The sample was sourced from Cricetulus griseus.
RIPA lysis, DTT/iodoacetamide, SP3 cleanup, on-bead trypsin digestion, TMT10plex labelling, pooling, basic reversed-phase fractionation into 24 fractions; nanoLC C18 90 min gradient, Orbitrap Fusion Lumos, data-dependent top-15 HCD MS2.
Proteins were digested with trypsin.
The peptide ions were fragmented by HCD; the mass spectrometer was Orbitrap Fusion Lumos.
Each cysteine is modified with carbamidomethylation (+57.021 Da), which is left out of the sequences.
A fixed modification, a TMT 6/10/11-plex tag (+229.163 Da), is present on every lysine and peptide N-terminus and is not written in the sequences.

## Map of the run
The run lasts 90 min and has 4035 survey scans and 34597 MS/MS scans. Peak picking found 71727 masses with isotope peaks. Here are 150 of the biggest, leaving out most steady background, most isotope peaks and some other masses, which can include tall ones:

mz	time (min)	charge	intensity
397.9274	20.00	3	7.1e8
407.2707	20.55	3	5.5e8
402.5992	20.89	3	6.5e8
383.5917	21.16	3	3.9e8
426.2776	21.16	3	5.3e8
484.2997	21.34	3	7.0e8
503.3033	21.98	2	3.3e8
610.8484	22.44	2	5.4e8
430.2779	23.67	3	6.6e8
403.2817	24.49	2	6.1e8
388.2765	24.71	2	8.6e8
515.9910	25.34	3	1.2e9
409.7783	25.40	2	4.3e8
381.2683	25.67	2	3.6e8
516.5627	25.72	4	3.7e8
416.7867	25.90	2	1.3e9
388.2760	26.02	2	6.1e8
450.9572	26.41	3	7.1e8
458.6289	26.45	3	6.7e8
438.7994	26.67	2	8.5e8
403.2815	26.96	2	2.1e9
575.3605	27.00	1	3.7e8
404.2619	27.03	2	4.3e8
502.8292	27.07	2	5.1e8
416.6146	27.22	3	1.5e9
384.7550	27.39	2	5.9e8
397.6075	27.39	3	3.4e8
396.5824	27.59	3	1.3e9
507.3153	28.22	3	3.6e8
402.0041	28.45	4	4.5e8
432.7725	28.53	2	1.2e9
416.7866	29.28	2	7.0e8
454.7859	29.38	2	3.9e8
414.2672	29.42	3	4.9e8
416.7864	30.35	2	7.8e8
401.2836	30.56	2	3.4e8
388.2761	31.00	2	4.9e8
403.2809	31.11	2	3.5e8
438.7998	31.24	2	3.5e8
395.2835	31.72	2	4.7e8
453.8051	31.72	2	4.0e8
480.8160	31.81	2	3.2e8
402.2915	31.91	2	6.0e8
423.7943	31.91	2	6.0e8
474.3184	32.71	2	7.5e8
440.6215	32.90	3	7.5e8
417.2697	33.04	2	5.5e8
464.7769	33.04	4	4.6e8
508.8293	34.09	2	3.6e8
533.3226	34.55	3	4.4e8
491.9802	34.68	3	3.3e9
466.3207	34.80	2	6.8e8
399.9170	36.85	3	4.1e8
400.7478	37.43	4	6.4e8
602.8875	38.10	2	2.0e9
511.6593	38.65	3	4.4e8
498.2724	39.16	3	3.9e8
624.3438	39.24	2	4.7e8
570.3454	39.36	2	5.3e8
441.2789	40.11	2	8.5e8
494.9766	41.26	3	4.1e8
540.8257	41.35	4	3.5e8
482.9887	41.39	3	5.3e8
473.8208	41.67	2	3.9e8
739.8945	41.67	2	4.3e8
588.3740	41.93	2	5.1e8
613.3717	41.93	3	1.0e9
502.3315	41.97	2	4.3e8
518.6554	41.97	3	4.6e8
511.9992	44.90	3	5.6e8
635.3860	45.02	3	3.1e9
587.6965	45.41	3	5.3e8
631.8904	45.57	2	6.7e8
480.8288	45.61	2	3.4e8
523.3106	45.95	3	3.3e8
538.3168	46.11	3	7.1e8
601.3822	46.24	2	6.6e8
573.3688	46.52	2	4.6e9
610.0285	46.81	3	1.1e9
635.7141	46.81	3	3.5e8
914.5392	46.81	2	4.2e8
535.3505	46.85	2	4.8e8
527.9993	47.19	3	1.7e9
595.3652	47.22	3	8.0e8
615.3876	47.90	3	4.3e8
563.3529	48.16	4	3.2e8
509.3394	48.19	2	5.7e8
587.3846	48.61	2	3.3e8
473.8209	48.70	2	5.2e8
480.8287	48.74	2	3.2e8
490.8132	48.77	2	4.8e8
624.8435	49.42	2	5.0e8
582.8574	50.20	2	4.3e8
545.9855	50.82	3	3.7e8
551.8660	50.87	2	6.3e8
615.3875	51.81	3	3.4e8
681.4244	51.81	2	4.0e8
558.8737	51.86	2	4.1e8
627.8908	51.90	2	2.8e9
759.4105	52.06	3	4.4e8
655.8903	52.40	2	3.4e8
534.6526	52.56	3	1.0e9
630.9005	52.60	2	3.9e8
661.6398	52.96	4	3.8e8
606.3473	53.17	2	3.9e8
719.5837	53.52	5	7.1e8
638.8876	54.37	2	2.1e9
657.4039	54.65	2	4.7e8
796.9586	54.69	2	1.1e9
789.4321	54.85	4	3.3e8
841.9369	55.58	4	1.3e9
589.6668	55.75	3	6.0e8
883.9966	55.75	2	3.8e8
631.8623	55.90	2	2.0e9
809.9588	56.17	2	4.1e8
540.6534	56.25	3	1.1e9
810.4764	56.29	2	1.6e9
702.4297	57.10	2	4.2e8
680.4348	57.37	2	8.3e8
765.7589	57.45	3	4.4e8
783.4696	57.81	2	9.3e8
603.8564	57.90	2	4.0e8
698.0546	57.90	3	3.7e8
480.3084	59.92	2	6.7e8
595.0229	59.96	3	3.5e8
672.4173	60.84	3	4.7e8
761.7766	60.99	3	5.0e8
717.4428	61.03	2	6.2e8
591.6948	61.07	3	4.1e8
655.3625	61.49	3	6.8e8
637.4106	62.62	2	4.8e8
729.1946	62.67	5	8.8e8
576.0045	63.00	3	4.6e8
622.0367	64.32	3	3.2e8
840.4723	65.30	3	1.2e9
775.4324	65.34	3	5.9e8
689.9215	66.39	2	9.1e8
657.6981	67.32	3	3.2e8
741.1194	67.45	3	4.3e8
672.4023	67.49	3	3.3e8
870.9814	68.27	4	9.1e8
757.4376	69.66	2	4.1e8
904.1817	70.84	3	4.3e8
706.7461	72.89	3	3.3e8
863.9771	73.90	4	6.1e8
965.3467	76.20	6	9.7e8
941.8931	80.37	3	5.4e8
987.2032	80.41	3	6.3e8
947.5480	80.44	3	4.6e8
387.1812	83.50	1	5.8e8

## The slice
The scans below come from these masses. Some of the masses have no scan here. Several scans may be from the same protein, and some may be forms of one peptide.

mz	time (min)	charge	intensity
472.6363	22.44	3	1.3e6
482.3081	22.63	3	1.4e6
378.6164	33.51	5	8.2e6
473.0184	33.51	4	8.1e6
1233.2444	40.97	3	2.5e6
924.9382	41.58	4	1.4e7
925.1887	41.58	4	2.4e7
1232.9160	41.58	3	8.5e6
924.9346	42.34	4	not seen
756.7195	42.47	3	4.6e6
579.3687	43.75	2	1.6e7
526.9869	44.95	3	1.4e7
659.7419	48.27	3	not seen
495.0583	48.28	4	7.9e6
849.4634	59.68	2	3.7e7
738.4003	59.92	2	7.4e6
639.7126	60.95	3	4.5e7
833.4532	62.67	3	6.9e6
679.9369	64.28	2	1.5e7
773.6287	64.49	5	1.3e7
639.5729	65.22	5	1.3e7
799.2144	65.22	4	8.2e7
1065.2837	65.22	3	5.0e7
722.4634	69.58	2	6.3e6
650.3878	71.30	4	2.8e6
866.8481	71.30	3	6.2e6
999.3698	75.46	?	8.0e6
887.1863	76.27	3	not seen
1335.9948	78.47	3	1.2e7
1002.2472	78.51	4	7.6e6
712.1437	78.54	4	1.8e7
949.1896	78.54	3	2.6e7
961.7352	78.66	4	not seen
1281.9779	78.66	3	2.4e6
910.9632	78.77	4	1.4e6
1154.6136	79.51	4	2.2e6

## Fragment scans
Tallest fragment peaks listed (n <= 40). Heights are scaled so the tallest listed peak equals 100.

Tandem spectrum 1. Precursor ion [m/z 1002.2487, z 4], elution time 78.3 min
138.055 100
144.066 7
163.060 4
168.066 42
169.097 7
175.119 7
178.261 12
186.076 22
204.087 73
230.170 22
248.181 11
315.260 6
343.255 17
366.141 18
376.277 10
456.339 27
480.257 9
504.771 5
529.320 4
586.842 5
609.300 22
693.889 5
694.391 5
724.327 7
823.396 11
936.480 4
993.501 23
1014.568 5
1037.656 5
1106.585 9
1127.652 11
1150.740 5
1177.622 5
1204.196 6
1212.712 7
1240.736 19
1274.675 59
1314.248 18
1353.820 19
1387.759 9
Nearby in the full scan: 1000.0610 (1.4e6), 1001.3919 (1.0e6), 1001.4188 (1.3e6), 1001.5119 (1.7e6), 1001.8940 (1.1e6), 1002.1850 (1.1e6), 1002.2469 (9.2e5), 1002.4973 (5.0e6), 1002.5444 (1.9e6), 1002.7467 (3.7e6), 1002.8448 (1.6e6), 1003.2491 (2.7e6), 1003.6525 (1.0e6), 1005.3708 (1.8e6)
Assignments:
- 175.119: y1 +R
- 480.257: y4 +GTF
- 609.300: y5 +E
- 724.327: y6 +D
- 823.396: y7 +V
- 936.480: y8 +I
- 993.501: y9 +G
- 1106.585: y10 +I
- 1177.622: y11 +A
- 1274.675: y12 +P
- 1387.759: y13 +L
- 343.255: b1 +I
- 456.339: b2 +L
- 1037.656: b8
- 1150.740: b9 +L
- 315.260: a1
- 138.055: ox HexNAc fragment
- 144.066: ox HexNAc fragment
- 168.066: ox HexNAc-2H2O
- 186.076: ox HexNAc-H2O
- 204.087: ox HexNAc
- 366.141: ox HexHexNAc
- 1212.712: Y0^2+
- 1314.248: Y1^2+
- 169.097: internal PA
- 230.170: cleaved tag
Likeliest peptide: ILPN[Glycan:HexNAc3Hex6]GSLLLPAIGIVDEGTFR
Confidence: 0.90
From: Advanced glycosylation end product-specific receptor (Ager, A0A098KXA7)

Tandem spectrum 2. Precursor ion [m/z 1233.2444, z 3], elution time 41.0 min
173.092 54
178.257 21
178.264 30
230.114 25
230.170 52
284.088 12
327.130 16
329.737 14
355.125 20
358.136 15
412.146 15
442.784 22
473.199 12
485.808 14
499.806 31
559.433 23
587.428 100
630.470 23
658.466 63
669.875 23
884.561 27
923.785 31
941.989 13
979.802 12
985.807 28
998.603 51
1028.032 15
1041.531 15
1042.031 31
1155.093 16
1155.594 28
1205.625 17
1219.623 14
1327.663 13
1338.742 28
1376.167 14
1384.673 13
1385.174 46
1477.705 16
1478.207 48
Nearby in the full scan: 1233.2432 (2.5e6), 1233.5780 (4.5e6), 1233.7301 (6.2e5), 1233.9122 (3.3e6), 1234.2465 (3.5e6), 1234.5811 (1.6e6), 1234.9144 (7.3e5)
Assignments:
- 173.092: y2 +GP
- 230.114: y3 +G
- 473.199: y6 +N[Deamidated]GA
- 587.428: b1 +K
- 658.466: b2 +A
- 329.737: b2^2+
- 884.561: b4 +PE
- 442.784: b4^2+
- 998.603: b5 +N
- 499.806: b5^2+
- 1338.742: b8 +PQD
- 669.875: b8^2+
- 1041.531: b14^2+
- 1155.093: b16^2+ +LN
- 1384.673: b20^2+
- 1477.705: b22^2+ +AD
- 1376.167: b20-NH3^2+
- 559.433: a1
- 630.470: a2
- 230.170: cleaved tag
- 1042.031: b14^2+ iso1
- 1155.594: b16^2+ iso1
- 1478.207: b22^2+ iso1
Likeliest peptide: KAPENPQDEEERAELNQSEDADAAEN[Deamidated]GAGGP
Confidence: 0.75
Other candidates: KAPENPQDEEERAELN[Deamidated]QSEDADAAENGAGGP - 0.10; another sequence or form - 0.15
Positional isomers that this scan does not fully resolve.
From: Advanced glycosylation end product-specific receptor (Ager, A0A098KXA7)

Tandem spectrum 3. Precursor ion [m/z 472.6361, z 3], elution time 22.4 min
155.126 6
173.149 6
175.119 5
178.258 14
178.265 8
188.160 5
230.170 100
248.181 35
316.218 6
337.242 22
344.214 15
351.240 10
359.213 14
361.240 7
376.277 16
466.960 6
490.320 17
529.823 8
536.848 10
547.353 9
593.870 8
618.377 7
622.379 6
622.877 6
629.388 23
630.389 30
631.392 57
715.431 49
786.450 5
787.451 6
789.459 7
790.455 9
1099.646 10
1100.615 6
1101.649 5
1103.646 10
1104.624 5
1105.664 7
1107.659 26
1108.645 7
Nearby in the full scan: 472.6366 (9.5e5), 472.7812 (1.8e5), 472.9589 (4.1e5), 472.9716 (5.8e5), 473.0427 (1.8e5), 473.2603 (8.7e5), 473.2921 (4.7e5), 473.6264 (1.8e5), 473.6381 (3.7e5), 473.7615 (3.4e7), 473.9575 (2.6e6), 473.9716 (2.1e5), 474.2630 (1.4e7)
Assignments:
- 376.277: y1 +K
- 490.320: y3 +GG
- 618.377: y4 +Q
- 715.431: y5 +P
- 536.848: y6^2+ +K
- 344.214: b1 +N
- 351.240: b2^2+ +K
- 316.218: a1
- 466.960: p-NH3^3+
- 230.170: cleaved tag
Likeliest peptide: NKPQGGK
Confidence: 0.99
From: Pumilio homolog 3 (Pum3, A0A9J7GRI4)

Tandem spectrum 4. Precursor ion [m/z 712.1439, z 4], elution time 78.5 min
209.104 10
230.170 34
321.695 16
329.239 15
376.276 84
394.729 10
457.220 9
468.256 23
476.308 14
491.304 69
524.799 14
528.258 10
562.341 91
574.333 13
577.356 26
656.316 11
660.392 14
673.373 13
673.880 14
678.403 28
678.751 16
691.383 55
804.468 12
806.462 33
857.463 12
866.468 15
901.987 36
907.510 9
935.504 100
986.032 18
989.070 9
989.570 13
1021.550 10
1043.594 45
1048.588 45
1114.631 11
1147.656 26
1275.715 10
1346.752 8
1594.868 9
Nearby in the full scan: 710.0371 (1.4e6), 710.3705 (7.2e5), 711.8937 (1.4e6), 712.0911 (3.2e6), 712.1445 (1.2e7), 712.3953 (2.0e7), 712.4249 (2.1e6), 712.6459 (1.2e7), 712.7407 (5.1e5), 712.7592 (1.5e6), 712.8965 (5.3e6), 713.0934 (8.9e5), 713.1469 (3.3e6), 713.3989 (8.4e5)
Assignments:
- 376.276: y1 +K
- 491.304: y2 +D
- 562.341: y3 +A
- 691.383: y4 +E
- 804.468: y5 +L
- 1043.594: y8 +PAA
- 1114.631: y9 +A
- 329.239: b1 +V
- 476.308: b2 +F
- 577.356: b3 +T
- 678.403: b4 +T
- 806.462: b5 +Q
- 935.504: b6 +E
- 1048.588: b7 +L
- 1147.656: b8 +V
- 1275.715: b9 +Q
- 1346.752: b10 +A
- 1594.868: b12 +FT
- 866.468: b13^2+ +H
- 901.987: b14^2+ +A
- 986.032: b16^2+ +PA
- 1021.550: b17^2+ +A
- 673.373: y4-H2O
- 660.392: b4-H2O
- 857.463: b13-H2O^2+
- 907.510: a6
- 209.104: internal HA
- 457.220: internal AFTH
- 230.170: cleaved tag
Likeliest peptide: VFTTQELVQAFTHAPAALEADK
Confidence: 0.99
From: Activator of 90 kDa heat shock protein ATPase homolog 1 (Ahsa1, G3H638)

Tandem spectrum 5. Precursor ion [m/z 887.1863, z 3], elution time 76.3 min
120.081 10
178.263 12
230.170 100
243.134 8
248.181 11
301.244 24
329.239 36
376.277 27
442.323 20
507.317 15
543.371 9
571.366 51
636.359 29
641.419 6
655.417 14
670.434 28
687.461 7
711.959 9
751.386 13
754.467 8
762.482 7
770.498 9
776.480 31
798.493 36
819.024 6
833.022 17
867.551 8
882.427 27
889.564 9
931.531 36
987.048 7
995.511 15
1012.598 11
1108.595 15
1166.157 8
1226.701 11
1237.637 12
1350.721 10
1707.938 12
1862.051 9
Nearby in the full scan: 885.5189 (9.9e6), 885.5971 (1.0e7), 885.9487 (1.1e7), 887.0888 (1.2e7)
Assignments:
- 376.277: y1 +K
- 507.317: y2 +M
- 636.359: y3 +E
- 751.386: y4 +D
- 882.427: y5 +M
- 995.511: y6 +I
- 1108.595: y7 +L
- 1237.637: y8 +E
- 1350.721: y9 +L
- 1862.051: y12 +PGK
- 931.531: y12^2+
- 1166.157: y16^2+
- 329.239: b1 +V
- 442.323: b2 +L
- 571.366: b3 +E
- 670.434: b4 +V
- 798.493: b5 +Q
- 655.417: b8^2+ +PGK
- 711.959: b9^2+ +L
- 776.480: b10^2+ +E
- 833.022: b11^2+ +L
- 889.564: b12^2+ +I
- 1012.598: b14^2+ +MD
- 987.048: y13-NH3^2+
- 301.244: a1
- 543.371: a3
- 770.498: a5
- 243.134: internal LE
- 754.467: internal PGKLE
- 867.551: internal PGKLEL
- 230.170: cleaved tag
Likeliest peptide: VLEVQPGKLELIMDEMK
Confidence: 0.99
From: Pumilio homolog 3 (Pum3, A0A9J7GRI4)

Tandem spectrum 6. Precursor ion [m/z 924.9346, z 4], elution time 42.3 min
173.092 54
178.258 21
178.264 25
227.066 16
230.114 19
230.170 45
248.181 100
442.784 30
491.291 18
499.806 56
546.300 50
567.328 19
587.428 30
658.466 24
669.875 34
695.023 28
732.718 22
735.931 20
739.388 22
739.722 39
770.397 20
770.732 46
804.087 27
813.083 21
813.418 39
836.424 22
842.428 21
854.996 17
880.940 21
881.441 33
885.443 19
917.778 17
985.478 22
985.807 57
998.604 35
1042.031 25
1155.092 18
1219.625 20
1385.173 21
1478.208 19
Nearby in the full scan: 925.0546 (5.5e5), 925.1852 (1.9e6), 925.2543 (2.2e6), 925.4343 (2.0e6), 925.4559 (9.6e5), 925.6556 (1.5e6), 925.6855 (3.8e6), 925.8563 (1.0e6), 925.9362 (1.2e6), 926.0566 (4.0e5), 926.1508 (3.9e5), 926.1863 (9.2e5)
Assignments:
- 173.092: y2 +GP
- 230.114: y3 +G
- 587.428: b1 +K
- 658.466: b2 +A
- 442.784: b4^2+ +PE
- 998.604: b5 +N
- 499.806: b5^2+
- 669.875: b8^2+ +PQD
- 1155.092: b16^2+
- 770.397: b16^3+
- 813.083: b17^3+ +Q
- 985.478: b22^3+
- 491.291: b5-NH3^2+
- 230.170: cleaved tag
- 770.732: b16^3+ iso1
- 813.418: b17^3+ iso1
- 985.807: b22^3+ iso1
Likeliest peptide: KAPENPQDEEERAELNQSEDADAAENGAGGP
Confidence: 0.90
From: Advanced glycosylation end product-specific receptor (Ager, A0A098KXA7)

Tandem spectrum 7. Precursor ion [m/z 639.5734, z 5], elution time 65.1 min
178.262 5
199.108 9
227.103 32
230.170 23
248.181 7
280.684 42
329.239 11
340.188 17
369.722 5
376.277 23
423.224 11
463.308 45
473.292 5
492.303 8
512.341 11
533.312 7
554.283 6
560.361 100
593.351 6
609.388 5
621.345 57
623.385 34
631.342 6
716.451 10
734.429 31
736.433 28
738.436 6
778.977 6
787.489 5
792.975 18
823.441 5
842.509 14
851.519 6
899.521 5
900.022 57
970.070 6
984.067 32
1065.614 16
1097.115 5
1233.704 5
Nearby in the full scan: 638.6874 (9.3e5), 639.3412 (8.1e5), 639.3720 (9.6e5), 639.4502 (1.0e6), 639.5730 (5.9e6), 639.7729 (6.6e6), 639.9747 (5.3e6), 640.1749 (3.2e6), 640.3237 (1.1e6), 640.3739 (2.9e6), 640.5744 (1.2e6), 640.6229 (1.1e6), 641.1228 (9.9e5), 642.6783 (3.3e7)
Assignments:
- 376.277: y1 +K
- 463.308: y2 +S
- 560.361: y3 +P
- 280.684: y3^2+
- 716.451: y5 +GV
- 787.489: y6 +A
- 329.239: b1 +V
- 492.303: b2 +Y
- 621.345: b3 +E
- 734.429: b4 +I
- 623.385: b7^2+ +PGK
- 736.433: b9^2+ +PE
- 792.975: b10^2+ +I
- 842.509: b11^2+ +V
- 900.022: b12^2+ +D
- 984.067: b14^2+ +PA
- 1097.115: b16^2+ +PE
- 593.351: a3
- 199.108: internal PE-CO
- 227.103: internal PE
- 340.188: internal EIP
- 512.341: internal PGK
- 554.283: internal PEIVD
- 738.436: internal PGKPE
- 851.519: internal PGKPEI
- 230.170: cleaved tag
Likeliest peptide: VYEIPGKPEIVDPAPELTAGVPSK
Confidence: 0.99
From: Advanced glycosylation end product-specific receptor (Ager, A0A098KXA7)

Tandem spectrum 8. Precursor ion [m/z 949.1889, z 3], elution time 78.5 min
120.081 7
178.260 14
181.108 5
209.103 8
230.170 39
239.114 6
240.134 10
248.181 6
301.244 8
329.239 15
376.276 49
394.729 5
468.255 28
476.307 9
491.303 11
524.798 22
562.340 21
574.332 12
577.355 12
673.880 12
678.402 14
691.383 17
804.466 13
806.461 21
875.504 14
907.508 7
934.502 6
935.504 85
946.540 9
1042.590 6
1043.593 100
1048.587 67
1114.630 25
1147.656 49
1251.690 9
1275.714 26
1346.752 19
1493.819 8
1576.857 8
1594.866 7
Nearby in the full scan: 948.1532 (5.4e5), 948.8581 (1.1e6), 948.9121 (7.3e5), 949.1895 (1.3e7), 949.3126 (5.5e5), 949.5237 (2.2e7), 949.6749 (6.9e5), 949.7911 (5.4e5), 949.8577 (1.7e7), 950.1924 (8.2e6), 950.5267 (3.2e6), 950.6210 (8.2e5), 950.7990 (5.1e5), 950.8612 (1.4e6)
Same neutral mass as scan 4, at another charge and at about the same time. Shared peaks include that scan's b12, y1, y2, y3, y4, y5, y8 and y9.
Assignments:
- 376.276: y1 +K
- 491.303: y2 +D
- 562.340: y3 +A
- 691.383: y4 +E
- 804.466: y5 +L
- 875.504: y6 +A
- 946.540: y7 +A
- 1043.593: y8 +P
- 1114.630: y9 +A
- 1251.690: y10 +H
- 329.239: b1 +V
- 476.307: b2 +F
- 577.355: b3 +T
- 678.402: b4 +T
- 806.461: b5 +Q
- 935.504: b6 +E
- 1048.587: b7 +L
- 1147.656: b8 +V
- 1275.714: b9 +Q
- 1346.752: b10 +A
- 1493.819: b11 +F
- 1594.866: b12 +T
- 1576.857: b12-H2O
- 301.244: a1
- 907.508: a6
- 181.108: internal HA-CO
- 209.103: internal HA
- 239.114: internal TH
- 240.134: internal APA
- 120.081: imm. F
- 230.170: cleaved tag
Likeliest peptide: VFTTQELVQAFTHAPAALEADK
Confidence: 0.99
From: Activator of 90 kDa heat shock protein ATPase homolog 1 (Ahsa1, G3H638)

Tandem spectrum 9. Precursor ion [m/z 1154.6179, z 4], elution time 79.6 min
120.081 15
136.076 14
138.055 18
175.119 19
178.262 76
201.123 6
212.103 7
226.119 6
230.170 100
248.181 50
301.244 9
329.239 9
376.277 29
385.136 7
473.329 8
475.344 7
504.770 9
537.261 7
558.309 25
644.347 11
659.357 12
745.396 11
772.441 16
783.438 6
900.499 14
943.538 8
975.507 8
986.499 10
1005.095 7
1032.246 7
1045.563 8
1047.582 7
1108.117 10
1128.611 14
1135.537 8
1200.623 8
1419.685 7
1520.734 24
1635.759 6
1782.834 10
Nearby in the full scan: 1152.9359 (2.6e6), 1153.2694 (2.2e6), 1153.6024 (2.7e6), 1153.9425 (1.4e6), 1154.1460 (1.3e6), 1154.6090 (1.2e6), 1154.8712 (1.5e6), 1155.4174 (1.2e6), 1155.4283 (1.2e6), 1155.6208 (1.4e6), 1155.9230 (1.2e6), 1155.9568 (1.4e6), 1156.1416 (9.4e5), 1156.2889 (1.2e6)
Assignments:
- 175.119: y1 +R
- 644.347: y7
- 745.396: y8 +T
- 975.507: y10 +MV
- 1135.537: y11 +C
- 1419.685: y14 +GNL
- 1520.734: y15 +T
- 1635.759: y16 +D
- 1782.834: y17 +F
- 1200.623: y20^2+ +FIK
- 329.239: b1 +V
- 558.309: b3 +ND
- 659.357: b4 +T
- 772.441: b5 +I
- 900.499: b6 +Q
- 1128.611: b8 +ID
- 943.538: b13^2+
- 1108.117: b16^2+ +ITD
- 1032.246: b21^3+
- 301.244: a1
- 120.081: imm. F
- 230.170: cleaved tag
Likeliest peptide: VNDTIQIDLETGKITDFIKFDTGNLCMVTGGANLGR picked at isotope +1
Confidence: 0.90
From: Small ribosomal subunit protein eS4 (RPS4, P47961)

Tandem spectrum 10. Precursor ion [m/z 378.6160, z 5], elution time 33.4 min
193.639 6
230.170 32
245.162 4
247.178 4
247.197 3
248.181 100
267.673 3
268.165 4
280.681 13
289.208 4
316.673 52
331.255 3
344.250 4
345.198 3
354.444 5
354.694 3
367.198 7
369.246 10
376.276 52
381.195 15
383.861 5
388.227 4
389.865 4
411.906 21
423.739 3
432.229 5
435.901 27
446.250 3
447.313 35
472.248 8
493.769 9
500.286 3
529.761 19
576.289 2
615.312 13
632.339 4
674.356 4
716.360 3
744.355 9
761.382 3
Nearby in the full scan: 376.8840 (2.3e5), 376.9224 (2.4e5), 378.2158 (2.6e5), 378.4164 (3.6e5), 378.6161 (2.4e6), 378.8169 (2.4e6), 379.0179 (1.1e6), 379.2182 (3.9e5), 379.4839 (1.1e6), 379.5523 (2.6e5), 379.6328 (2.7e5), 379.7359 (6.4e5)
Assignments:
- 376.276: y1 +K
- 447.313: y2 +A
- 388.227: y5^2+ +AEQ
- 193.639: b1^2+ +R
- 632.339: b3 +MD
- 316.673: b3^2+
- 761.382: b4 +E
- 381.195: b4^2+
- 500.286: b2-NH3
- 615.312: b3-NH3
- 744.355: b4-NH3
- 230.170: cleaved tag
Likeliest peptide: RMDEPVRAEQAK picked at isotope +1
Confidence: 0.99
From: LLGL scribble cell polarity complex component 2 (I79_000918, G3GTD9)

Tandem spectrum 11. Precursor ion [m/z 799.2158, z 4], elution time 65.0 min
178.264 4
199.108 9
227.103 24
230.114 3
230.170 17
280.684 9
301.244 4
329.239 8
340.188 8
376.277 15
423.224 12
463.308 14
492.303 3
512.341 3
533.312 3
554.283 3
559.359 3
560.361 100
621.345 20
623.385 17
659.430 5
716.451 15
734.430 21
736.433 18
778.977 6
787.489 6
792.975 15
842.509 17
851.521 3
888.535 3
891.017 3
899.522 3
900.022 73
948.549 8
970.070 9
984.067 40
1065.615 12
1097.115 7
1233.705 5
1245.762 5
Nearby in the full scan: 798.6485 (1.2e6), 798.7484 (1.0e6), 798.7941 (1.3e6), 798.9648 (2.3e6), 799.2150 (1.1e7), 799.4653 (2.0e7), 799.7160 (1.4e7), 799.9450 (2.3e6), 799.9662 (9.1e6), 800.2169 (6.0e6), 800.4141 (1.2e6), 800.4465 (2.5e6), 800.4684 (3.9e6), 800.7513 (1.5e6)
Same neutral mass as scan 7, at another charge and at about the same time. Shared peaks include scan 7's b14^2+, b16^2+, y1, y2, y3, y3^2+, y5 and y6.
Assignments:
- 376.277: y1 +K
- 463.308: y2 +S
- 560.361: y3 +P
- 280.684: y3^2+
- 659.430: y4 +V
- 716.451: y5 +G
- 787.489: y6 +A
- 888.535: y7 +T
- 329.239: b1 +V
- 492.303: b2 +Y
- 621.345: b3 +E
- 734.430: b4 +I
- 1245.762: b7 +PGK
- 623.385: b7^2+
- 736.433: b9^2+ +PE
- 792.975: b10^2+ +I
- 842.509: b11^2+ +V
- 900.022: b12^2+ +D
- 948.549: b13^2+ +P
- 984.067: b14^2+ +A
- 1097.115: b16^2+ +PE
- 891.017: b12-H2O^2+
- 301.244: a1
- 199.108: internal PE-CO
- 227.103: internal PE
- 230.114: internal TAG
- 340.188: internal EIP
- 512.341: internal PGK
- 554.283: internal PEIVD
- 851.521: internal PGKPEI
- 230.170: cleaved tag
Likeliest peptide: VYEIPGKPEIVDPAPELTAGVPSK
Confidence: 0.99
From: Advanced glycosylation end product-specific receptor (Ager, A0A098KXA7)

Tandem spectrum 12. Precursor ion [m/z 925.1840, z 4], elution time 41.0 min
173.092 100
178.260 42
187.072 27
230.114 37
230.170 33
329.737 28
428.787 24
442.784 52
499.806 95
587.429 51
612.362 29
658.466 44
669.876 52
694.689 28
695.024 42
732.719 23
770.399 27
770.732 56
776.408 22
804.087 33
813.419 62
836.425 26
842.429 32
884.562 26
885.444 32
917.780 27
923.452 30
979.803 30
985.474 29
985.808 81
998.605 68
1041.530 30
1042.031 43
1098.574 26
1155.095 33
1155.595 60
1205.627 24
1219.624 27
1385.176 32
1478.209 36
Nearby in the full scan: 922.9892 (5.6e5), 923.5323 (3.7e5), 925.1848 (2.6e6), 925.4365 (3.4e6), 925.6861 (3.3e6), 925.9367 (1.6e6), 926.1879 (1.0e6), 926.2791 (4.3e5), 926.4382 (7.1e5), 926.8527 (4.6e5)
Against scan 6, the neutral mass is about 1.00 Da heavier. The peaks in common include that scan's b1, b2, b4^2+, b5, b5^2+, b8^2+, y2 and y3. Moved by the same mass, divided by the ion's charge: scan 6's b16^2+ to 1155.595, b16^3+ to 770.732, b17^3+ to 813.419, b22^3+ to 985.808.
Assignments:
- 173.092: y2 +GP
- 230.114: y3 +G
- 587.429: b1 +K
- 658.466: b2 +A
- 329.737: b2^2+
- 884.562: b4 +PE
- 442.784: b4^2+
- 998.605: b5 +N
- 499.806: b5^2+
- 612.362: b7^2+ +PQ
- 669.876: b8^2+ +D
- 1041.530: b14^2+
- 694.689: b14^3+
- 1155.595: b16^2+ +LN[Deamidated]
- 770.732: b16^3+
- 1219.624: b17^2+ +Q
- 813.419: b17^3+
- 842.429: b18^3+ +S
- 885.444: b19^3+ +E
- 1385.176: b20^2+ +D
- 1478.209: b22^2+ +AD
- 985.808: b22^3+
- 187.072: internal DA
- 230.170: cleaved tag
- 695.024: b14^3+ iso1
- 1042.031: b14^2+ iso1
Likeliest peptide: KAPENPQDEEERAELN[Deamidated]QSEDADAAENGAGGP
Confidence: 0.80
Other candidates: another sequence or form - 0.20
From: Advanced glycosylation end product-specific receptor (Ager, A0A098KXA7), if the peptide is right

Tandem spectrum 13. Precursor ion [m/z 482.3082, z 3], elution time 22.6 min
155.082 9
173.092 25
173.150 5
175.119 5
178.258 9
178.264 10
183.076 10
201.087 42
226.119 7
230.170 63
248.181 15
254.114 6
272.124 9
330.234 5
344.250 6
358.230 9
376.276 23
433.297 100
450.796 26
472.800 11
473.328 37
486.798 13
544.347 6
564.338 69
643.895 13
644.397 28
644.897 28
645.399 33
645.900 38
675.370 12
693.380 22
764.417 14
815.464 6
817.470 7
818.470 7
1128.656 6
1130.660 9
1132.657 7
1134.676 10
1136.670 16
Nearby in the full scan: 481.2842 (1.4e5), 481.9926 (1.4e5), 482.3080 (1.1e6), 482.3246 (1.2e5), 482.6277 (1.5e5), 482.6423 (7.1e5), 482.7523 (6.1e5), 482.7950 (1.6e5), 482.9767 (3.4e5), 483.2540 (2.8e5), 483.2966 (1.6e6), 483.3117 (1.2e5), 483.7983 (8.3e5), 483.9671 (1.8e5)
Assignments: none
Likeliest peptide: no peptide assigned

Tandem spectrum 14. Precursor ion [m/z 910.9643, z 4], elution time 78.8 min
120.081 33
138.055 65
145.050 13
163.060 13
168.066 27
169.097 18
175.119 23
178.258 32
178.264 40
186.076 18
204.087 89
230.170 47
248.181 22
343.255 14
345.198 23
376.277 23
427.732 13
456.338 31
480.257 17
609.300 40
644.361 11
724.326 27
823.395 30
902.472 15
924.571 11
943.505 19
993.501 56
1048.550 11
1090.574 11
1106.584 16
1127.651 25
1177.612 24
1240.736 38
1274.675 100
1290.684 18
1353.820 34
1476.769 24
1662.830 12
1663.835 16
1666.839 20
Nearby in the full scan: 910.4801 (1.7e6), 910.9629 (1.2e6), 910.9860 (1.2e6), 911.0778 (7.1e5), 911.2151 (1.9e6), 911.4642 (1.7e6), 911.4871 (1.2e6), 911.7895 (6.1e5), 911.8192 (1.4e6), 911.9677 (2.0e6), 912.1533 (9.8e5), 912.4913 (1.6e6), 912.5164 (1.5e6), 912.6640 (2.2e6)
Assignments: none
Likeliest peptide: unidentified

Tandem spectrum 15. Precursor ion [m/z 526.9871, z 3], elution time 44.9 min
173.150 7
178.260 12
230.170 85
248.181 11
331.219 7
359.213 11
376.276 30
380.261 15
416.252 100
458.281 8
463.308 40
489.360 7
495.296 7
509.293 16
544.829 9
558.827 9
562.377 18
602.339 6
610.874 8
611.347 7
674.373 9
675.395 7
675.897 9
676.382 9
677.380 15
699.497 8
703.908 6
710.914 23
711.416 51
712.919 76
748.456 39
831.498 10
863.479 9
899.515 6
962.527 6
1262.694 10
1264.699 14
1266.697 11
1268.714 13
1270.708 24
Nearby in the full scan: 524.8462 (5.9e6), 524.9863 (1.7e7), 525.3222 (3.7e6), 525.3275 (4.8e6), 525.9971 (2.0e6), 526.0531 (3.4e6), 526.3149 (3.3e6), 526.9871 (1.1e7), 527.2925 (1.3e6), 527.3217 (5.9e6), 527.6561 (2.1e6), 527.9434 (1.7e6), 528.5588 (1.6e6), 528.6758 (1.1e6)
Assignments:
- 376.276: y1 +K
- 463.308: y2 +S
- 562.377: y3 +V
- 748.456: y4 +W
- 863.479: y5 +D
- 610.874: y6^2+ +K
- 359.213: b1 +E
- 831.498: b3 +KD
- 416.252: b3^2+
- 509.293: b4^2+ +W
- 558.827: b5^2+ +V
- 602.339: b6^2+ +S
- 331.219: a1
- 230.170: cleaved tag
Likeliest peptide: EKDWVSK
Confidence: 0.99
From: Protein PAT1 homolog 1 (Patl1, A0A9J7GWY9)

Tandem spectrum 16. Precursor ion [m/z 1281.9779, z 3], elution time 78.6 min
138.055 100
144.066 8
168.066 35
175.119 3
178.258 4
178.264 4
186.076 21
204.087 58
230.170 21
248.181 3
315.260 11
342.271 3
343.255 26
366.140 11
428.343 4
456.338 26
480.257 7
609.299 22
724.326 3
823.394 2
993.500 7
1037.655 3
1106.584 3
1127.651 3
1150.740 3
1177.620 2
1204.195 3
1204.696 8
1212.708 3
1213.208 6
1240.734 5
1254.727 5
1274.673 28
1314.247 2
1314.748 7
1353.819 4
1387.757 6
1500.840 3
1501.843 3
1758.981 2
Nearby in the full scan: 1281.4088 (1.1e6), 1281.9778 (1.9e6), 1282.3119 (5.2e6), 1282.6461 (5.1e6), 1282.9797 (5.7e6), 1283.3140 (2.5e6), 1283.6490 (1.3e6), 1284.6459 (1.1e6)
Assignments:
- 175.119: y1 +R
- 480.257: y4 +GTF
- 609.299: y5 +E
- 724.326: y6 +D
- 823.394: y7 +V
- 993.500: y9 +GI
- 1106.584: y10 +I
- 1177.620: y11 +A
- 1274.673: y12 +P
- 1387.757: y13 +L
- 1500.840: y14 +L
- 343.255: b1 +I
- 456.338: b2 +L
- 1037.655: b8
- 1150.740: b9 +L
- 315.260: a1
- 428.343: a2
- 138.055: ox HexNAc fragment
- 144.066: ox HexNAc fragment
- 168.066: ox HexNAc-2H2O
- 186.076: ox HexNAc-H2O
- 204.087: ox HexNAc
- 366.140: ox HexHexNAc
- 1212.708: Y0^2+
- 1314.247: Y1^2+
- 230.170: cleaved tag
- 1213.208: Y0^2+ iso1
- 1314.748: Y1^2+ iso1
- 1501.843: y14 iso1
Likeliest peptide: ILPN[Glycan:HexNAc3Hex5]GSLLLPAIGIVDEGTFR
Confidence: 0.90
From: Advanced glycosylation end product-specific receptor (Ager, A0A098KXA7)

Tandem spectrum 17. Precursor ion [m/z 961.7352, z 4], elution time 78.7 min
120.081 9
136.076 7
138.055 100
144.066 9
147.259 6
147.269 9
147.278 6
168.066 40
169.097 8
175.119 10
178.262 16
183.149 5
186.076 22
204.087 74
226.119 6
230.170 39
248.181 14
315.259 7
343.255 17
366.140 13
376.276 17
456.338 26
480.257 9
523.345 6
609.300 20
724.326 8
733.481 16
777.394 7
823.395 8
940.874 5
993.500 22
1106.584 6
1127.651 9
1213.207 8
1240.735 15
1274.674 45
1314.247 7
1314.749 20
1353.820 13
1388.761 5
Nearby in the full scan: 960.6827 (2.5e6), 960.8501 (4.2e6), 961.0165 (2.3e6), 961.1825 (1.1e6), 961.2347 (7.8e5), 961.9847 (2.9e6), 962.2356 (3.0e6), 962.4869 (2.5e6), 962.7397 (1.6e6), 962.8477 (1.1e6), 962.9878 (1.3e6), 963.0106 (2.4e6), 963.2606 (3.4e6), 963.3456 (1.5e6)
Assignments: none
Likeliest peptide: not identified

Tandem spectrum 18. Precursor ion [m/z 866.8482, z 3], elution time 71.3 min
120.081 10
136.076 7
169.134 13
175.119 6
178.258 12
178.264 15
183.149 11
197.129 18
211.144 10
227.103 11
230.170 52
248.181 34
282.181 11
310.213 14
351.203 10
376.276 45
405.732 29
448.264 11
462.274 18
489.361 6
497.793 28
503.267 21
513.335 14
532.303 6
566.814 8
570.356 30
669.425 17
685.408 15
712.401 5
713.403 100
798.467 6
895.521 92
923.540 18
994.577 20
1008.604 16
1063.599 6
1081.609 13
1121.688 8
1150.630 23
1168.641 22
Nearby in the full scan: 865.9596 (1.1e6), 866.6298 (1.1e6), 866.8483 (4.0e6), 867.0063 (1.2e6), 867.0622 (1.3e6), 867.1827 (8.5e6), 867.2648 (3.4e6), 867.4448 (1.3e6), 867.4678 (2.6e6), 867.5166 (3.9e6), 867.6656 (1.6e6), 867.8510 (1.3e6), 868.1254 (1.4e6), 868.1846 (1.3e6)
Assignments:
- 376.276: y1 +K
- 513.335: y2 +H
- 570.356: y3 +G
- 669.425: y4 +V
- 798.467: y5 +E
- 895.521: y6 +P
- 448.264: y6^2+
- 1008.604: y7 +L
- 1121.688: y8 +L
- 503.267: b3 +DGT
- 713.403: b5 +PL
- 923.540: b7 +PL
- 994.577: b8 +A
- 1081.609: b9 +S
- 1168.641: b10 +S
- 1063.599: b9-H2O
- 1150.630: b10-H2O
- 685.408: a5
- 169.134: internal PV-CO
- 183.149: internal PL-CO
- 197.129: internal PV
- 211.144: internal PL
- 227.103: internal PE
- 282.181: internal PLA
- 310.213: internal PVL
- 230.170: cleaved tag
Likeliest peptide: DGTPLPLASSPVLLLPEVGHK
Confidence: 0.99
From: Advanced glycosylation end product-specific receptor (Ager, A0A098KXA7)

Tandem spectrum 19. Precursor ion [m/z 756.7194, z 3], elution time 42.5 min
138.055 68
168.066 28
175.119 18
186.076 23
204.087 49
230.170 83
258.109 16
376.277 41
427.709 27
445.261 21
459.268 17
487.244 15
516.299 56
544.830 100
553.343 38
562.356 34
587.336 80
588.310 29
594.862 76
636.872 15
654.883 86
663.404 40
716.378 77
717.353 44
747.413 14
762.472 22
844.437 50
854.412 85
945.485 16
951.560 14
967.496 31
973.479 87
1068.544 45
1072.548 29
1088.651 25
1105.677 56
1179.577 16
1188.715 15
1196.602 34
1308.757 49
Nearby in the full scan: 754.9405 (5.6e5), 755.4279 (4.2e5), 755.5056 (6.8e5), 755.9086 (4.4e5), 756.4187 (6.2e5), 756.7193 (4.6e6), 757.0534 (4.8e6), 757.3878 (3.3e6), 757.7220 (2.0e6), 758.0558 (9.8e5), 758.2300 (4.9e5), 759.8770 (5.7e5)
Assignments:
- 175.119: y1 +R
- 459.268: y4 +NVA
- 588.310: y5 +E
- 717.353: y6 +E
- 854.412: y7 +H
- 427.709: y7^2+
- 967.496: y8 +I
- 1068.544: y9 +T
- 1196.602: y10 +Q
- 445.261: b2 +SQ
- 516.299: b3 +A
- 587.336: b4 +A
- 716.378: b5 +E
- 844.437: b6 +Q
- 973.479: b7 +E
- 1072.548: b8 +V
- 1179.577: y10-NH3
- 945.485: a7
- 258.109: internal EQ
- 230.170: cleaved tag
Likeliest peptide: SQAAEQEVQTIHEENVAR
Confidence: 0.99
From: RNA polymerase II associated protein 1 (Rpap1, A0A8C2M462)

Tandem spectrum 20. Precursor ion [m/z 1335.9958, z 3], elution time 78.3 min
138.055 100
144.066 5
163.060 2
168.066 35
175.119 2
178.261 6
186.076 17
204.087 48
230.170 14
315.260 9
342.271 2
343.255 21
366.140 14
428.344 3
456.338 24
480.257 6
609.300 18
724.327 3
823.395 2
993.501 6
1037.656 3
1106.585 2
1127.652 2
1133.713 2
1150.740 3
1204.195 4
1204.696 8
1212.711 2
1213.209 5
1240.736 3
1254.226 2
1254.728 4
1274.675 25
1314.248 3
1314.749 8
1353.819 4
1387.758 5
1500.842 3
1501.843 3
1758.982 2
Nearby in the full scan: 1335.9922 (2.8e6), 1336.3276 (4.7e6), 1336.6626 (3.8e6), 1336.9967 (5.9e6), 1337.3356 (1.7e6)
Assignments:
- 175.119: y1 +R
- 480.257: y4 +GTF
- 609.300: y5 +E
- 724.327: y6 +D
- 823.395: y7 +V
- 993.501: y9 +GI
- 1106.585: y10 +I
- 1274.675: y12 +PA
- 1387.758: y13 +L
- 1500.842: y14 +L
- 343.255: b1 +I
- 456.338: b2 +L
- 1037.656: b8
- 1150.740: b9 +L
- 1133.713: b9-NH3
- 315.260: a1
- 428.344: a2
- 138.055: ox HexNAc fragment
- 144.066: ox HexNAc fragment
- 168.066: ox HexNAc-2H2O
- 186.076: ox HexNAc-H2O
- 204.087: ox HexNAc
- 366.140: ox HexHexNAc
- 1212.711: Y0^2+
- 1314.248: Y1^2+
- 230.170: cleaved tag
- 1213.209: Y0^2+ iso1
- 1314.749: Y1^2+ iso1
- 1501.843: y14 iso1
Likeliest peptide: ILPN[Glycan:HexNAc3Hex6]GSLLLPAIGIVDEGTFR
Confidence: 0.90
From: Advanced glycosylation end product-specific receptor (Ager, A0A098KXA7)

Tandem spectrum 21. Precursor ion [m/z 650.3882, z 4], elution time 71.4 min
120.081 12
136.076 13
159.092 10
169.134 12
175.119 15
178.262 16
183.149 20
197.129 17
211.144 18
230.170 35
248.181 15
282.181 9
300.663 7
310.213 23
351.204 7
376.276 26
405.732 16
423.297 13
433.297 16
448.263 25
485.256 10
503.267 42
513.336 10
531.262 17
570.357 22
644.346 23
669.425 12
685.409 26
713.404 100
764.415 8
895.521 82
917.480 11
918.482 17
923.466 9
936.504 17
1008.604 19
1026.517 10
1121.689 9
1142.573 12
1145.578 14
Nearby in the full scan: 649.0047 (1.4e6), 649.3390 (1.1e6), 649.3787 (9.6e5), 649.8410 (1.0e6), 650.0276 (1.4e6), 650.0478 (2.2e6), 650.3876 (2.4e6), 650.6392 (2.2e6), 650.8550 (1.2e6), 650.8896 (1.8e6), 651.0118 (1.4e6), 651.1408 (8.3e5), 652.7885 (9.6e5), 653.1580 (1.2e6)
The same neutral mass as scan 18, in a different charge state and at about the same time. The peaks in common include that scan's y1, y2, y3, y4, y6, y6^2+, y7 and y8.
Assignments:
- 376.276: y1 +K
- 513.336: y2 +H
- 570.357: y3 +G
- 669.425: y4 +V
- 895.521: y6 +PE
- 448.263: y6^2+
- 1008.604: y7 +L
- 1121.689: y8 +L
- 503.267: b3 +DGT
- 713.404: b5 +PL
- 485.256: b3-H2O
- 685.409: a5
- 169.134: internal PV-CO
- 183.149: internal PL-CO
- 197.129: internal PV
- 211.144: internal PL
- 282.181: internal PLA
- 310.213: internal PVL
- 423.297: internal PVLL
- 230.170: cleaved tag
Likeliest peptide: DGTPLPLASSPVLLLPEVGHK
Confidence: 0.90
From: Advanced glycosylation end product-specific receptor (Ager, A0A098KXA7)

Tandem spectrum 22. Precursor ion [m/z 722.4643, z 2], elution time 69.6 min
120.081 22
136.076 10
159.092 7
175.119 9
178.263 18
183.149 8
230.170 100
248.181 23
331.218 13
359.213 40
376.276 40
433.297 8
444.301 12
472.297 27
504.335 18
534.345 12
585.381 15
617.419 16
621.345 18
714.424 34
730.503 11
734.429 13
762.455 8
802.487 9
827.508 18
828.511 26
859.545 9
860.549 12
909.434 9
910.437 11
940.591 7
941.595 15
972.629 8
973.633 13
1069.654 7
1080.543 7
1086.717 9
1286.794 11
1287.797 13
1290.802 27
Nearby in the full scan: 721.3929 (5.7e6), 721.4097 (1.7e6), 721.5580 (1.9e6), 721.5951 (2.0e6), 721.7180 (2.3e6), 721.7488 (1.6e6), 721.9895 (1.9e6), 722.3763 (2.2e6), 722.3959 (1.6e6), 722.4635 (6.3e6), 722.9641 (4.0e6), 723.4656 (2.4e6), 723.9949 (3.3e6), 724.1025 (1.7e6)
Assignments:
- 376.276: y1 +K
- 504.335: y2 +Q
- 617.419: y3 +L
- 730.503: y4 +L
- 859.545: y5 +E
- 972.629: y6 +I
- 359.213: b1 +E
- 472.297: b2 +I
- 585.381: b3 +I
- 714.424: b4 +E
- 827.508: b5 +L
- 940.591: b6 +L
- 331.218: a1
- 444.301: a2
- 230.170: cleaved tag
Likeliest peptide: EIIELLQK
Confidence: 0.99
From: Pumilio homolog 3 (Pum3, A0A9J7GRI4)

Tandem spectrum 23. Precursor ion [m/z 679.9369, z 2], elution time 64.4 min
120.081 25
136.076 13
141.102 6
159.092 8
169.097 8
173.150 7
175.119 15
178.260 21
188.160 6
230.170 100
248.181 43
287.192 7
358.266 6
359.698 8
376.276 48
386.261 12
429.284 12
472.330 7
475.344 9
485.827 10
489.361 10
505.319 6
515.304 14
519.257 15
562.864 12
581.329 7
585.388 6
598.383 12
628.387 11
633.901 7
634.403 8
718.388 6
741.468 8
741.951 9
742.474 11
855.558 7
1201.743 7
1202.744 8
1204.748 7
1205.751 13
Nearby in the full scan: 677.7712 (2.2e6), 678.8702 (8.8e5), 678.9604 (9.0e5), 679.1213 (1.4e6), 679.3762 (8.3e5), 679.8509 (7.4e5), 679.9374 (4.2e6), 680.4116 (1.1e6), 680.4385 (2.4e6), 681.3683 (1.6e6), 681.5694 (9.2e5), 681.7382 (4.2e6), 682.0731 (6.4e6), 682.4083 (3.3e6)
Assignments:
- 376.276: y1 +K
- 505.319: y2 +E
- 287.192: b1 +G
- 386.261: b2 +V
- 515.304: b3 +E
- 628.387: b4 +I
- 741.468: b5 +L
- 358.266: a2
- 230.170: cleaved tag
Likeliest peptide: GVEILLEK
Confidence: 0.99
From: Pumilio homolog 3 (Pum3, A0A9J7GRI4)

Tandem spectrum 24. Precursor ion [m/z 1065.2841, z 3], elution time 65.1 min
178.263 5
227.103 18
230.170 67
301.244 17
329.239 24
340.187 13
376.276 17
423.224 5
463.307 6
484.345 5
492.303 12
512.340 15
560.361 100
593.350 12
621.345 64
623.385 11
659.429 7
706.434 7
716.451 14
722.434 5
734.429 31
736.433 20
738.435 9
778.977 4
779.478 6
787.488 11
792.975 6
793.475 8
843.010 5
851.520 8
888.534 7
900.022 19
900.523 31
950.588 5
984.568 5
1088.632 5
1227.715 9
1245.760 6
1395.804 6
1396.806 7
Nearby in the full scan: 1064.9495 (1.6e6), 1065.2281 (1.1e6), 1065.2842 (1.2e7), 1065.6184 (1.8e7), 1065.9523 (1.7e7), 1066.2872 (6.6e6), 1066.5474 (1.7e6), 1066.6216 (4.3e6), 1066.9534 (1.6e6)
The same neutral mass as scan 7, in a different charge state and at about the same time. Recurring here: scan 7's b9^2+, b10^2+, b12^2+, y1, y2, y3, y5 and y6.
Assignments:
- 376.276: y1 +K
- 463.307: y2 +S
- 560.361: y3 +P
- 659.429: y4 +V
- 716.451: y5 +G
- 787.488: y6 +A
- 888.534: y7 +T
- 1227.715: y10 +PEL
- 1395.804: y12 +PA
- 329.239: b1 +V
- 492.303: b2 +Y
- 621.345: b3 +E
- 734.429: b4 +I
- 1245.760: b7 +PGK
- 623.385: b7^2+
- 736.433: b9^2+ +PE
- 792.975: b10^2+ +I
- 900.022: b12^2+ +VD
- 301.244: a1
- 593.350: a3
- 706.434: a4
- 227.103: internal PE
- 340.187: internal EIP
- 512.340: internal PGK
- 738.435: internal PGKPE
- 851.520: internal PGKPEI
- 230.170: cleaved tag
- 793.475: b10^2+ iso1
- 900.523: b12^2+ iso1
- 1396.806: y12 iso1
Likeliest peptide: VYEIPGKPEIVDPAPELTAGVPSK
Confidence: 0.99
From: Advanced glycosylation end product-specific receptor (Ager, A0A098KXA7)

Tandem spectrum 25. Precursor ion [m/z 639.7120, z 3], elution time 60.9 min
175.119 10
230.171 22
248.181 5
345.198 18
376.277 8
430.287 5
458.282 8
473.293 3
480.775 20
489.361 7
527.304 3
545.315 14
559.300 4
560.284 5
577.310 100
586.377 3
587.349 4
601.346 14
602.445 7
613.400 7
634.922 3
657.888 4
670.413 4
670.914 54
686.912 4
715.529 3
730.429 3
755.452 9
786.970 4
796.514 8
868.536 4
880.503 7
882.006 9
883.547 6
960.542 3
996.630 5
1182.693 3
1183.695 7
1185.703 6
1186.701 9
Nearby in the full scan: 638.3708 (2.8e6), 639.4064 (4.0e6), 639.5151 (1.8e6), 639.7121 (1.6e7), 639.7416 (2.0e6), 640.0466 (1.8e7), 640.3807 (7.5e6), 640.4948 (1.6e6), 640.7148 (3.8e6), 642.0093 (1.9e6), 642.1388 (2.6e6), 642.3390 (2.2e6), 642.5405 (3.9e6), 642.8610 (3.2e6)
Assignments:
- 175.119: y1 +R
- 577.310: y5
- 686.912: y10^2+
- 730.429: y11^2+ +S
- 786.970: y12^2+ +I
- 345.198: b1 +D
- 458.282: b2 +I
- 545.315: b3 +S
- 755.452: b5 +PL
- 868.536: b6 +L
- 613.400: b7^2+ +K
- 670.914: b8^2+ +D
- 559.300: y5-H2O
- 560.284: y5-NH3
- 527.304: b3-H2O
- 430.287: a2
- 473.293: internal KD
- 586.377: internal LKD
- 796.514: internal PLLKD
- 230.171: cleaved tag
Likeliest peptide: DISPLLKDPASFR
Confidence: 0.99
From: Adenine phosphoribosyltransferase (APRT, P47952)

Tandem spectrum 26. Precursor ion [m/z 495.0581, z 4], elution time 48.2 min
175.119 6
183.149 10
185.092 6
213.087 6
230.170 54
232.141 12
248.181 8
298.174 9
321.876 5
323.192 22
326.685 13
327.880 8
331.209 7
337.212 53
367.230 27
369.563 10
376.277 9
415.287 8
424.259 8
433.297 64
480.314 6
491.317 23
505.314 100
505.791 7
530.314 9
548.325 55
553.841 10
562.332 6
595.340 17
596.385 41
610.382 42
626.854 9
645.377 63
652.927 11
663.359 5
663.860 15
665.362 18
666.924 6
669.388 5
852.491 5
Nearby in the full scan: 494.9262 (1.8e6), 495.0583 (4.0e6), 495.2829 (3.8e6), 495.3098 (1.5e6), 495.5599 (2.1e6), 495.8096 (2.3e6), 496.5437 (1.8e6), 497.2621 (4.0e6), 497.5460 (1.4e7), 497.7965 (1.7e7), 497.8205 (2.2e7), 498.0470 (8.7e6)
Assignments:
- 376.277: y1 +K
- 433.297: y2 +G
- 548.325: y3 +D
- 645.377: y4 +P
- 323.192: y4^2+
- 367.230: b1 +H
- 480.314: b2 +L
- 595.340: b3 +D
- 298.174: b3^2+
- 326.685: b4^2+ +G
- 505.314: b5^2+ +K
- 337.212: b5^3+
- 553.841: b6^2+ +P
- 369.563: b6^3+
- 610.382: b7^2+ +L
- 666.924: b8^2+ +I
- 415.287: y2-H2O
- 530.314: y3-H2O
- 185.092: internal PD-CO
- 213.087: internal PD
- 230.170: cleaved tag
Likeliest peptide: HLDGKPLIPDGK
Confidence: 0.99
From: Advanced glycosylation end product-specific receptor (Ager, A0A098KXA7)

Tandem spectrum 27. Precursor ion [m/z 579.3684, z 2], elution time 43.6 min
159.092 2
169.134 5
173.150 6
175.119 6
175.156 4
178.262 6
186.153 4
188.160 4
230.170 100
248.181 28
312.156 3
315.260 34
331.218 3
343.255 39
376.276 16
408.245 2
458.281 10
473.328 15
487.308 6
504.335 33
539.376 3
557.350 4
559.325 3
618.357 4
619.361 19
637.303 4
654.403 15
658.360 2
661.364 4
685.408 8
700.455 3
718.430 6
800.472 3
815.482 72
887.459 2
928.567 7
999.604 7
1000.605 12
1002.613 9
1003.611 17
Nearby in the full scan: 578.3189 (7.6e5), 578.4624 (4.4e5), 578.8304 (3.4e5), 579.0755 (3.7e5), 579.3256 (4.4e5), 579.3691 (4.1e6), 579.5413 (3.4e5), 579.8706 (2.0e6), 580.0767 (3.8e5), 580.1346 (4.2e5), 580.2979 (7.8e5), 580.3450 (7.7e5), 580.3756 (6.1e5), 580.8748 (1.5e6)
Assignments:
- 376.276: y1 +K
- 473.328: y2 +P
- 815.482: y6
- 408.245: y6^2+
- 343.255: b1 +I
- 685.408: b5
- 315.260: a1
- 230.170: cleaved tag
Likeliest peptide: ILGGDPK
Confidence: 0.60
Other candidates: another sequence or form - 0.40
From: WD repeat-containing protein 1 (Wdr1, A0A9J7EYX9), if the peptide is right

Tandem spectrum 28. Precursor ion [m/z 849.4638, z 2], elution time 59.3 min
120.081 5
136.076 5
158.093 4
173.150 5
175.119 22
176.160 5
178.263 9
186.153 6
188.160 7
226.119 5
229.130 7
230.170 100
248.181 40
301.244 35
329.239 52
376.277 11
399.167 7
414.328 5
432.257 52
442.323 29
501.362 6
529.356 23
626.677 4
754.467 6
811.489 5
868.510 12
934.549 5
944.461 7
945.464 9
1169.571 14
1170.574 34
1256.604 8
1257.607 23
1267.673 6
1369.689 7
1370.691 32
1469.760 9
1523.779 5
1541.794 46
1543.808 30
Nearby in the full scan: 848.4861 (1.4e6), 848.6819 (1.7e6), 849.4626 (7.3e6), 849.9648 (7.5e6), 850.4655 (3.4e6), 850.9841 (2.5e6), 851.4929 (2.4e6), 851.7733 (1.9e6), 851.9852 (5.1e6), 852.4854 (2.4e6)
Assignments:
- 175.119: y1 +R
- 432.257: y4 +SVA
- 944.461: y9
- 1169.571: y11 +PQ
- 1256.604: y12 +S
- 1369.689: y13 +L
- 329.239: b1 +V
- 442.323: b2 +L
- 529.356: b3 +S
- 754.467: b5 +PQ
- 811.489: b6 +G
- 868.510: b7 +G
- 158.093: y1-NH3
- 229.130: y2-NH3
- 301.244: a1
- 414.328: a2
- 501.362: a3
- 226.119: internal PQ
- 399.167: internal PWD
- 230.170: cleaved tag
Likeliest peptide: VLSPQGGPWDSVAR
Confidence: 0.99
From: Advanced glycosylation end product-specific receptor (Ager, A0A098KXA7)

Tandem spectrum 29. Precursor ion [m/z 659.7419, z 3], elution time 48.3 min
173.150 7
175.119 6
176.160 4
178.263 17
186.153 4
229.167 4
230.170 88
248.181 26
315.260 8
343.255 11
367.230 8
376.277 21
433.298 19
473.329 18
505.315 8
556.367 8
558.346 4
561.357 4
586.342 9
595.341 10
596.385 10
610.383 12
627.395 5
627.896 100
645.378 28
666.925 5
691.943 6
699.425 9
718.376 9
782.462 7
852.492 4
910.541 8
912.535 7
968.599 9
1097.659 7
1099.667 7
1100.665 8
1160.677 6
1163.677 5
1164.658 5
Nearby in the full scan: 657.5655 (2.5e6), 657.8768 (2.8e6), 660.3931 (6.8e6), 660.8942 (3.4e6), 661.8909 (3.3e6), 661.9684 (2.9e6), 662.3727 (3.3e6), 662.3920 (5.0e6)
Same neutral mass as scan 26, at another charge and at about the same time. Recurring here: scan 26's b1, b3, b5^2+, b7^2+, b8^2+, y1, y2 and y4.
Assignments:
- 376.277: y1 +K
- 433.298: y2 +G
- 645.378: y4 +PD
- 968.599: y7 +PLI
- 691.943: y9^2+ +GK
- 367.230: b1 +H
- 595.341: b3 +LD
- 505.315: b5^2+ +GK
- 610.383: b7^2+ +PL
- 666.925: b8^2+ +I
- 230.170: cleaved tag
Likeliest peptide: HLDGKPLIPDGK
Confidence: 0.99
From: Advanced glycosylation end product-specific receptor (Ager, A0A098KXA7)

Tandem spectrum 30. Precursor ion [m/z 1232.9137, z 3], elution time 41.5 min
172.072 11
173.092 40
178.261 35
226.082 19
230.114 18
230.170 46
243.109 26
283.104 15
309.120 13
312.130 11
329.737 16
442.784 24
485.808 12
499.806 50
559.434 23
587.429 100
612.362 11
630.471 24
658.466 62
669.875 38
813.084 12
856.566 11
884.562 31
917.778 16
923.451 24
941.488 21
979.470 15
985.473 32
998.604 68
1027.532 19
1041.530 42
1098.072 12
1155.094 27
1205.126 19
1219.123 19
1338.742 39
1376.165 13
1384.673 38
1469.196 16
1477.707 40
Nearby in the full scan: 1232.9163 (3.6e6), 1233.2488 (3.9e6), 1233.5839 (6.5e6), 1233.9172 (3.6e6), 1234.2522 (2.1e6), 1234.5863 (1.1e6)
Same neutral mass as scan 6, at another charge. The peaks in common include scan 6's b2, b4^2+, b5, b5^2+, b8^2+, b16^2+, y2 and y3.
Assignments:
- 173.092: y2 +GP
- 230.114: y3 +G
- 587.429: b1 +K
- 658.466: b2 +A
- 329.737: b2^2+
- 884.562: b4 +PE
- 442.784: b4^2+
- 998.604: b5 +N
- 499.806: b5^2+
- 612.362: b7^2+ +PQ
- 1338.742: b8 +D
- 669.875: b8^2+
- 941.488: b12^2+
- 1041.530: b14^2+ +AE
- 1098.072: b15^2+ +L
- 1155.094: b16^2+ +N
- 1219.123: b17^2+ +Q
- 1384.673: b20^2+ +SED
- 1477.707: b22^2+ +AD
- 1376.165: b20-NH3^2+
- 1469.196: b22-NH3^2+
- 559.434: a1
- 630.471: a2
- 856.566: a4
- 172.072: internal NG
- 243.109: internal NQ
- 230.170: cleaved tag
Likeliest peptide: KAPENPQDEEERAELNQSEDADAAENGAGGP
Confidence: 0.99
From: Advanced glycosylation end product-specific receptor (Ager, A0A098KXA7)

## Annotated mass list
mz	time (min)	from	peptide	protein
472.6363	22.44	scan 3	NKPQGGK	Pum3
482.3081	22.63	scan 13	unknown	-
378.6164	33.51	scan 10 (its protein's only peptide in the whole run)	RMDEPVRAEQAK picked at isotope +1	LLGL scribble cell polarity complex component 2 (G3GTD9) (rests on one peptide)
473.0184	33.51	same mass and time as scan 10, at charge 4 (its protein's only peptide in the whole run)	RMDEPVRAEQAK picked at isotope +1	LLGL scribble cell polarity complex component 2 (G3GTD9) (rests on one peptide)
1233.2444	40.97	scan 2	KAPENPQDEEERAELNQSEDADAAEN[Deamidated]GAGGP (site uncertain)	Ager
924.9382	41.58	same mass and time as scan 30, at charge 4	KAPENPQDEEERAELNQSEDADAAENGAGGP	Ager
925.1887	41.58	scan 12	KAPENPQDEEERAELN[Deamidated]QSEDADAAENGAGGP (uncertain)	Ager, if the peptide is right
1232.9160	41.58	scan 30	KAPENPQDEEERAELNQSEDADAAENGAGGP	Ager
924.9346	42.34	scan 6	KAPENPQDEEERAELNQSEDADAAENGAGGP	Ager
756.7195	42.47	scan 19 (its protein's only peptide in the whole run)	SQAAEQEVQTIHEENVAR	Rpap1 (rests on one peptide)
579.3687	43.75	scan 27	ILGGDPK (uncertain)	Wdr1, if the peptide is right
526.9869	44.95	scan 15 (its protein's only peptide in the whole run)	EKDWVSK	Patl1 (rests on one peptide)
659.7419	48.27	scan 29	HLDGKPLIPDGK	Ager
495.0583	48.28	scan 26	HLDGKPLIPDGK	Ager
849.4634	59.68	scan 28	VLSPQGGPWDSVAR	Ager
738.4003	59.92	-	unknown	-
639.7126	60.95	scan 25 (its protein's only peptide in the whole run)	DISPLLKDPASFR	APRT (rests on one peptide)
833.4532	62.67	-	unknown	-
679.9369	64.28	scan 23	GVEILLEK	Pum3
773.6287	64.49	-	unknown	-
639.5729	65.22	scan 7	VYEIPGKPEIVDPAPELTAGVPSK	Ager
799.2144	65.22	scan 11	VYEIPGKPEIVDPAPELTAGVPSK	Ager
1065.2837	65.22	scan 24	VYEIPGKPEIVDPAPELTAGVPSK	Ager
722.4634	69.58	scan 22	EIIELLQK	Pum3
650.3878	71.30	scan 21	DGTPLPLASSPVLLLPEVGHK	Ager
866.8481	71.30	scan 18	DGTPLPLASSPVLLLPEVGHK	Ager
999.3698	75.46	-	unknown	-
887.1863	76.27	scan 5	VLEVQPGKLELIMDEMK	Pum3
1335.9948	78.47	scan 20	ILPN[Glycan:HexNAc3Hex6]GSLLLPAIGIVDEGTFR	Ager
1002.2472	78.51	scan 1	ILPN[Glycan:HexNAc3Hex6]GSLLLPAIGIVDEGTFR	Ager
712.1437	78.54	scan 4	VFTTQELVQAFTHAPAALEADK	Ahsa1
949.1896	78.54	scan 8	VFTTQELVQAFTHAPAALEADK	Ahsa1
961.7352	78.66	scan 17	unknown	-
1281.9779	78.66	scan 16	ILPN[Glycan:HexNAc3Hex5]GSLLLPAIGIVDEGTFR	Ager
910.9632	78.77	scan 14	unknown	-
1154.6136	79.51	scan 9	VNDTIQIDLETGKITDFIKFDTGNLCMVTGGANLGR picked at isotope +1	RPS4

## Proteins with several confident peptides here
- Scans 1, 2, 6, 7, 11, 16, 18, 20, 21, 24, 26, 28, 29 and 30: 6 peptides of Advanced glycosylation end product-specific receptor (Ager, A0A098KXA7). These scans cover residues 64-98, 117-140, 158-169, 274-294 and 374-404 of its 404 residues. Scan 12 may belong here too.
- Scans 3, 5, 22 and 23: 4 peptides of Pumilio homolog 3 (Pum3, A0A9J7GRI4). These scans cover residues 84-90, 308-324, 471-478 and 652-659 of its 662 residues.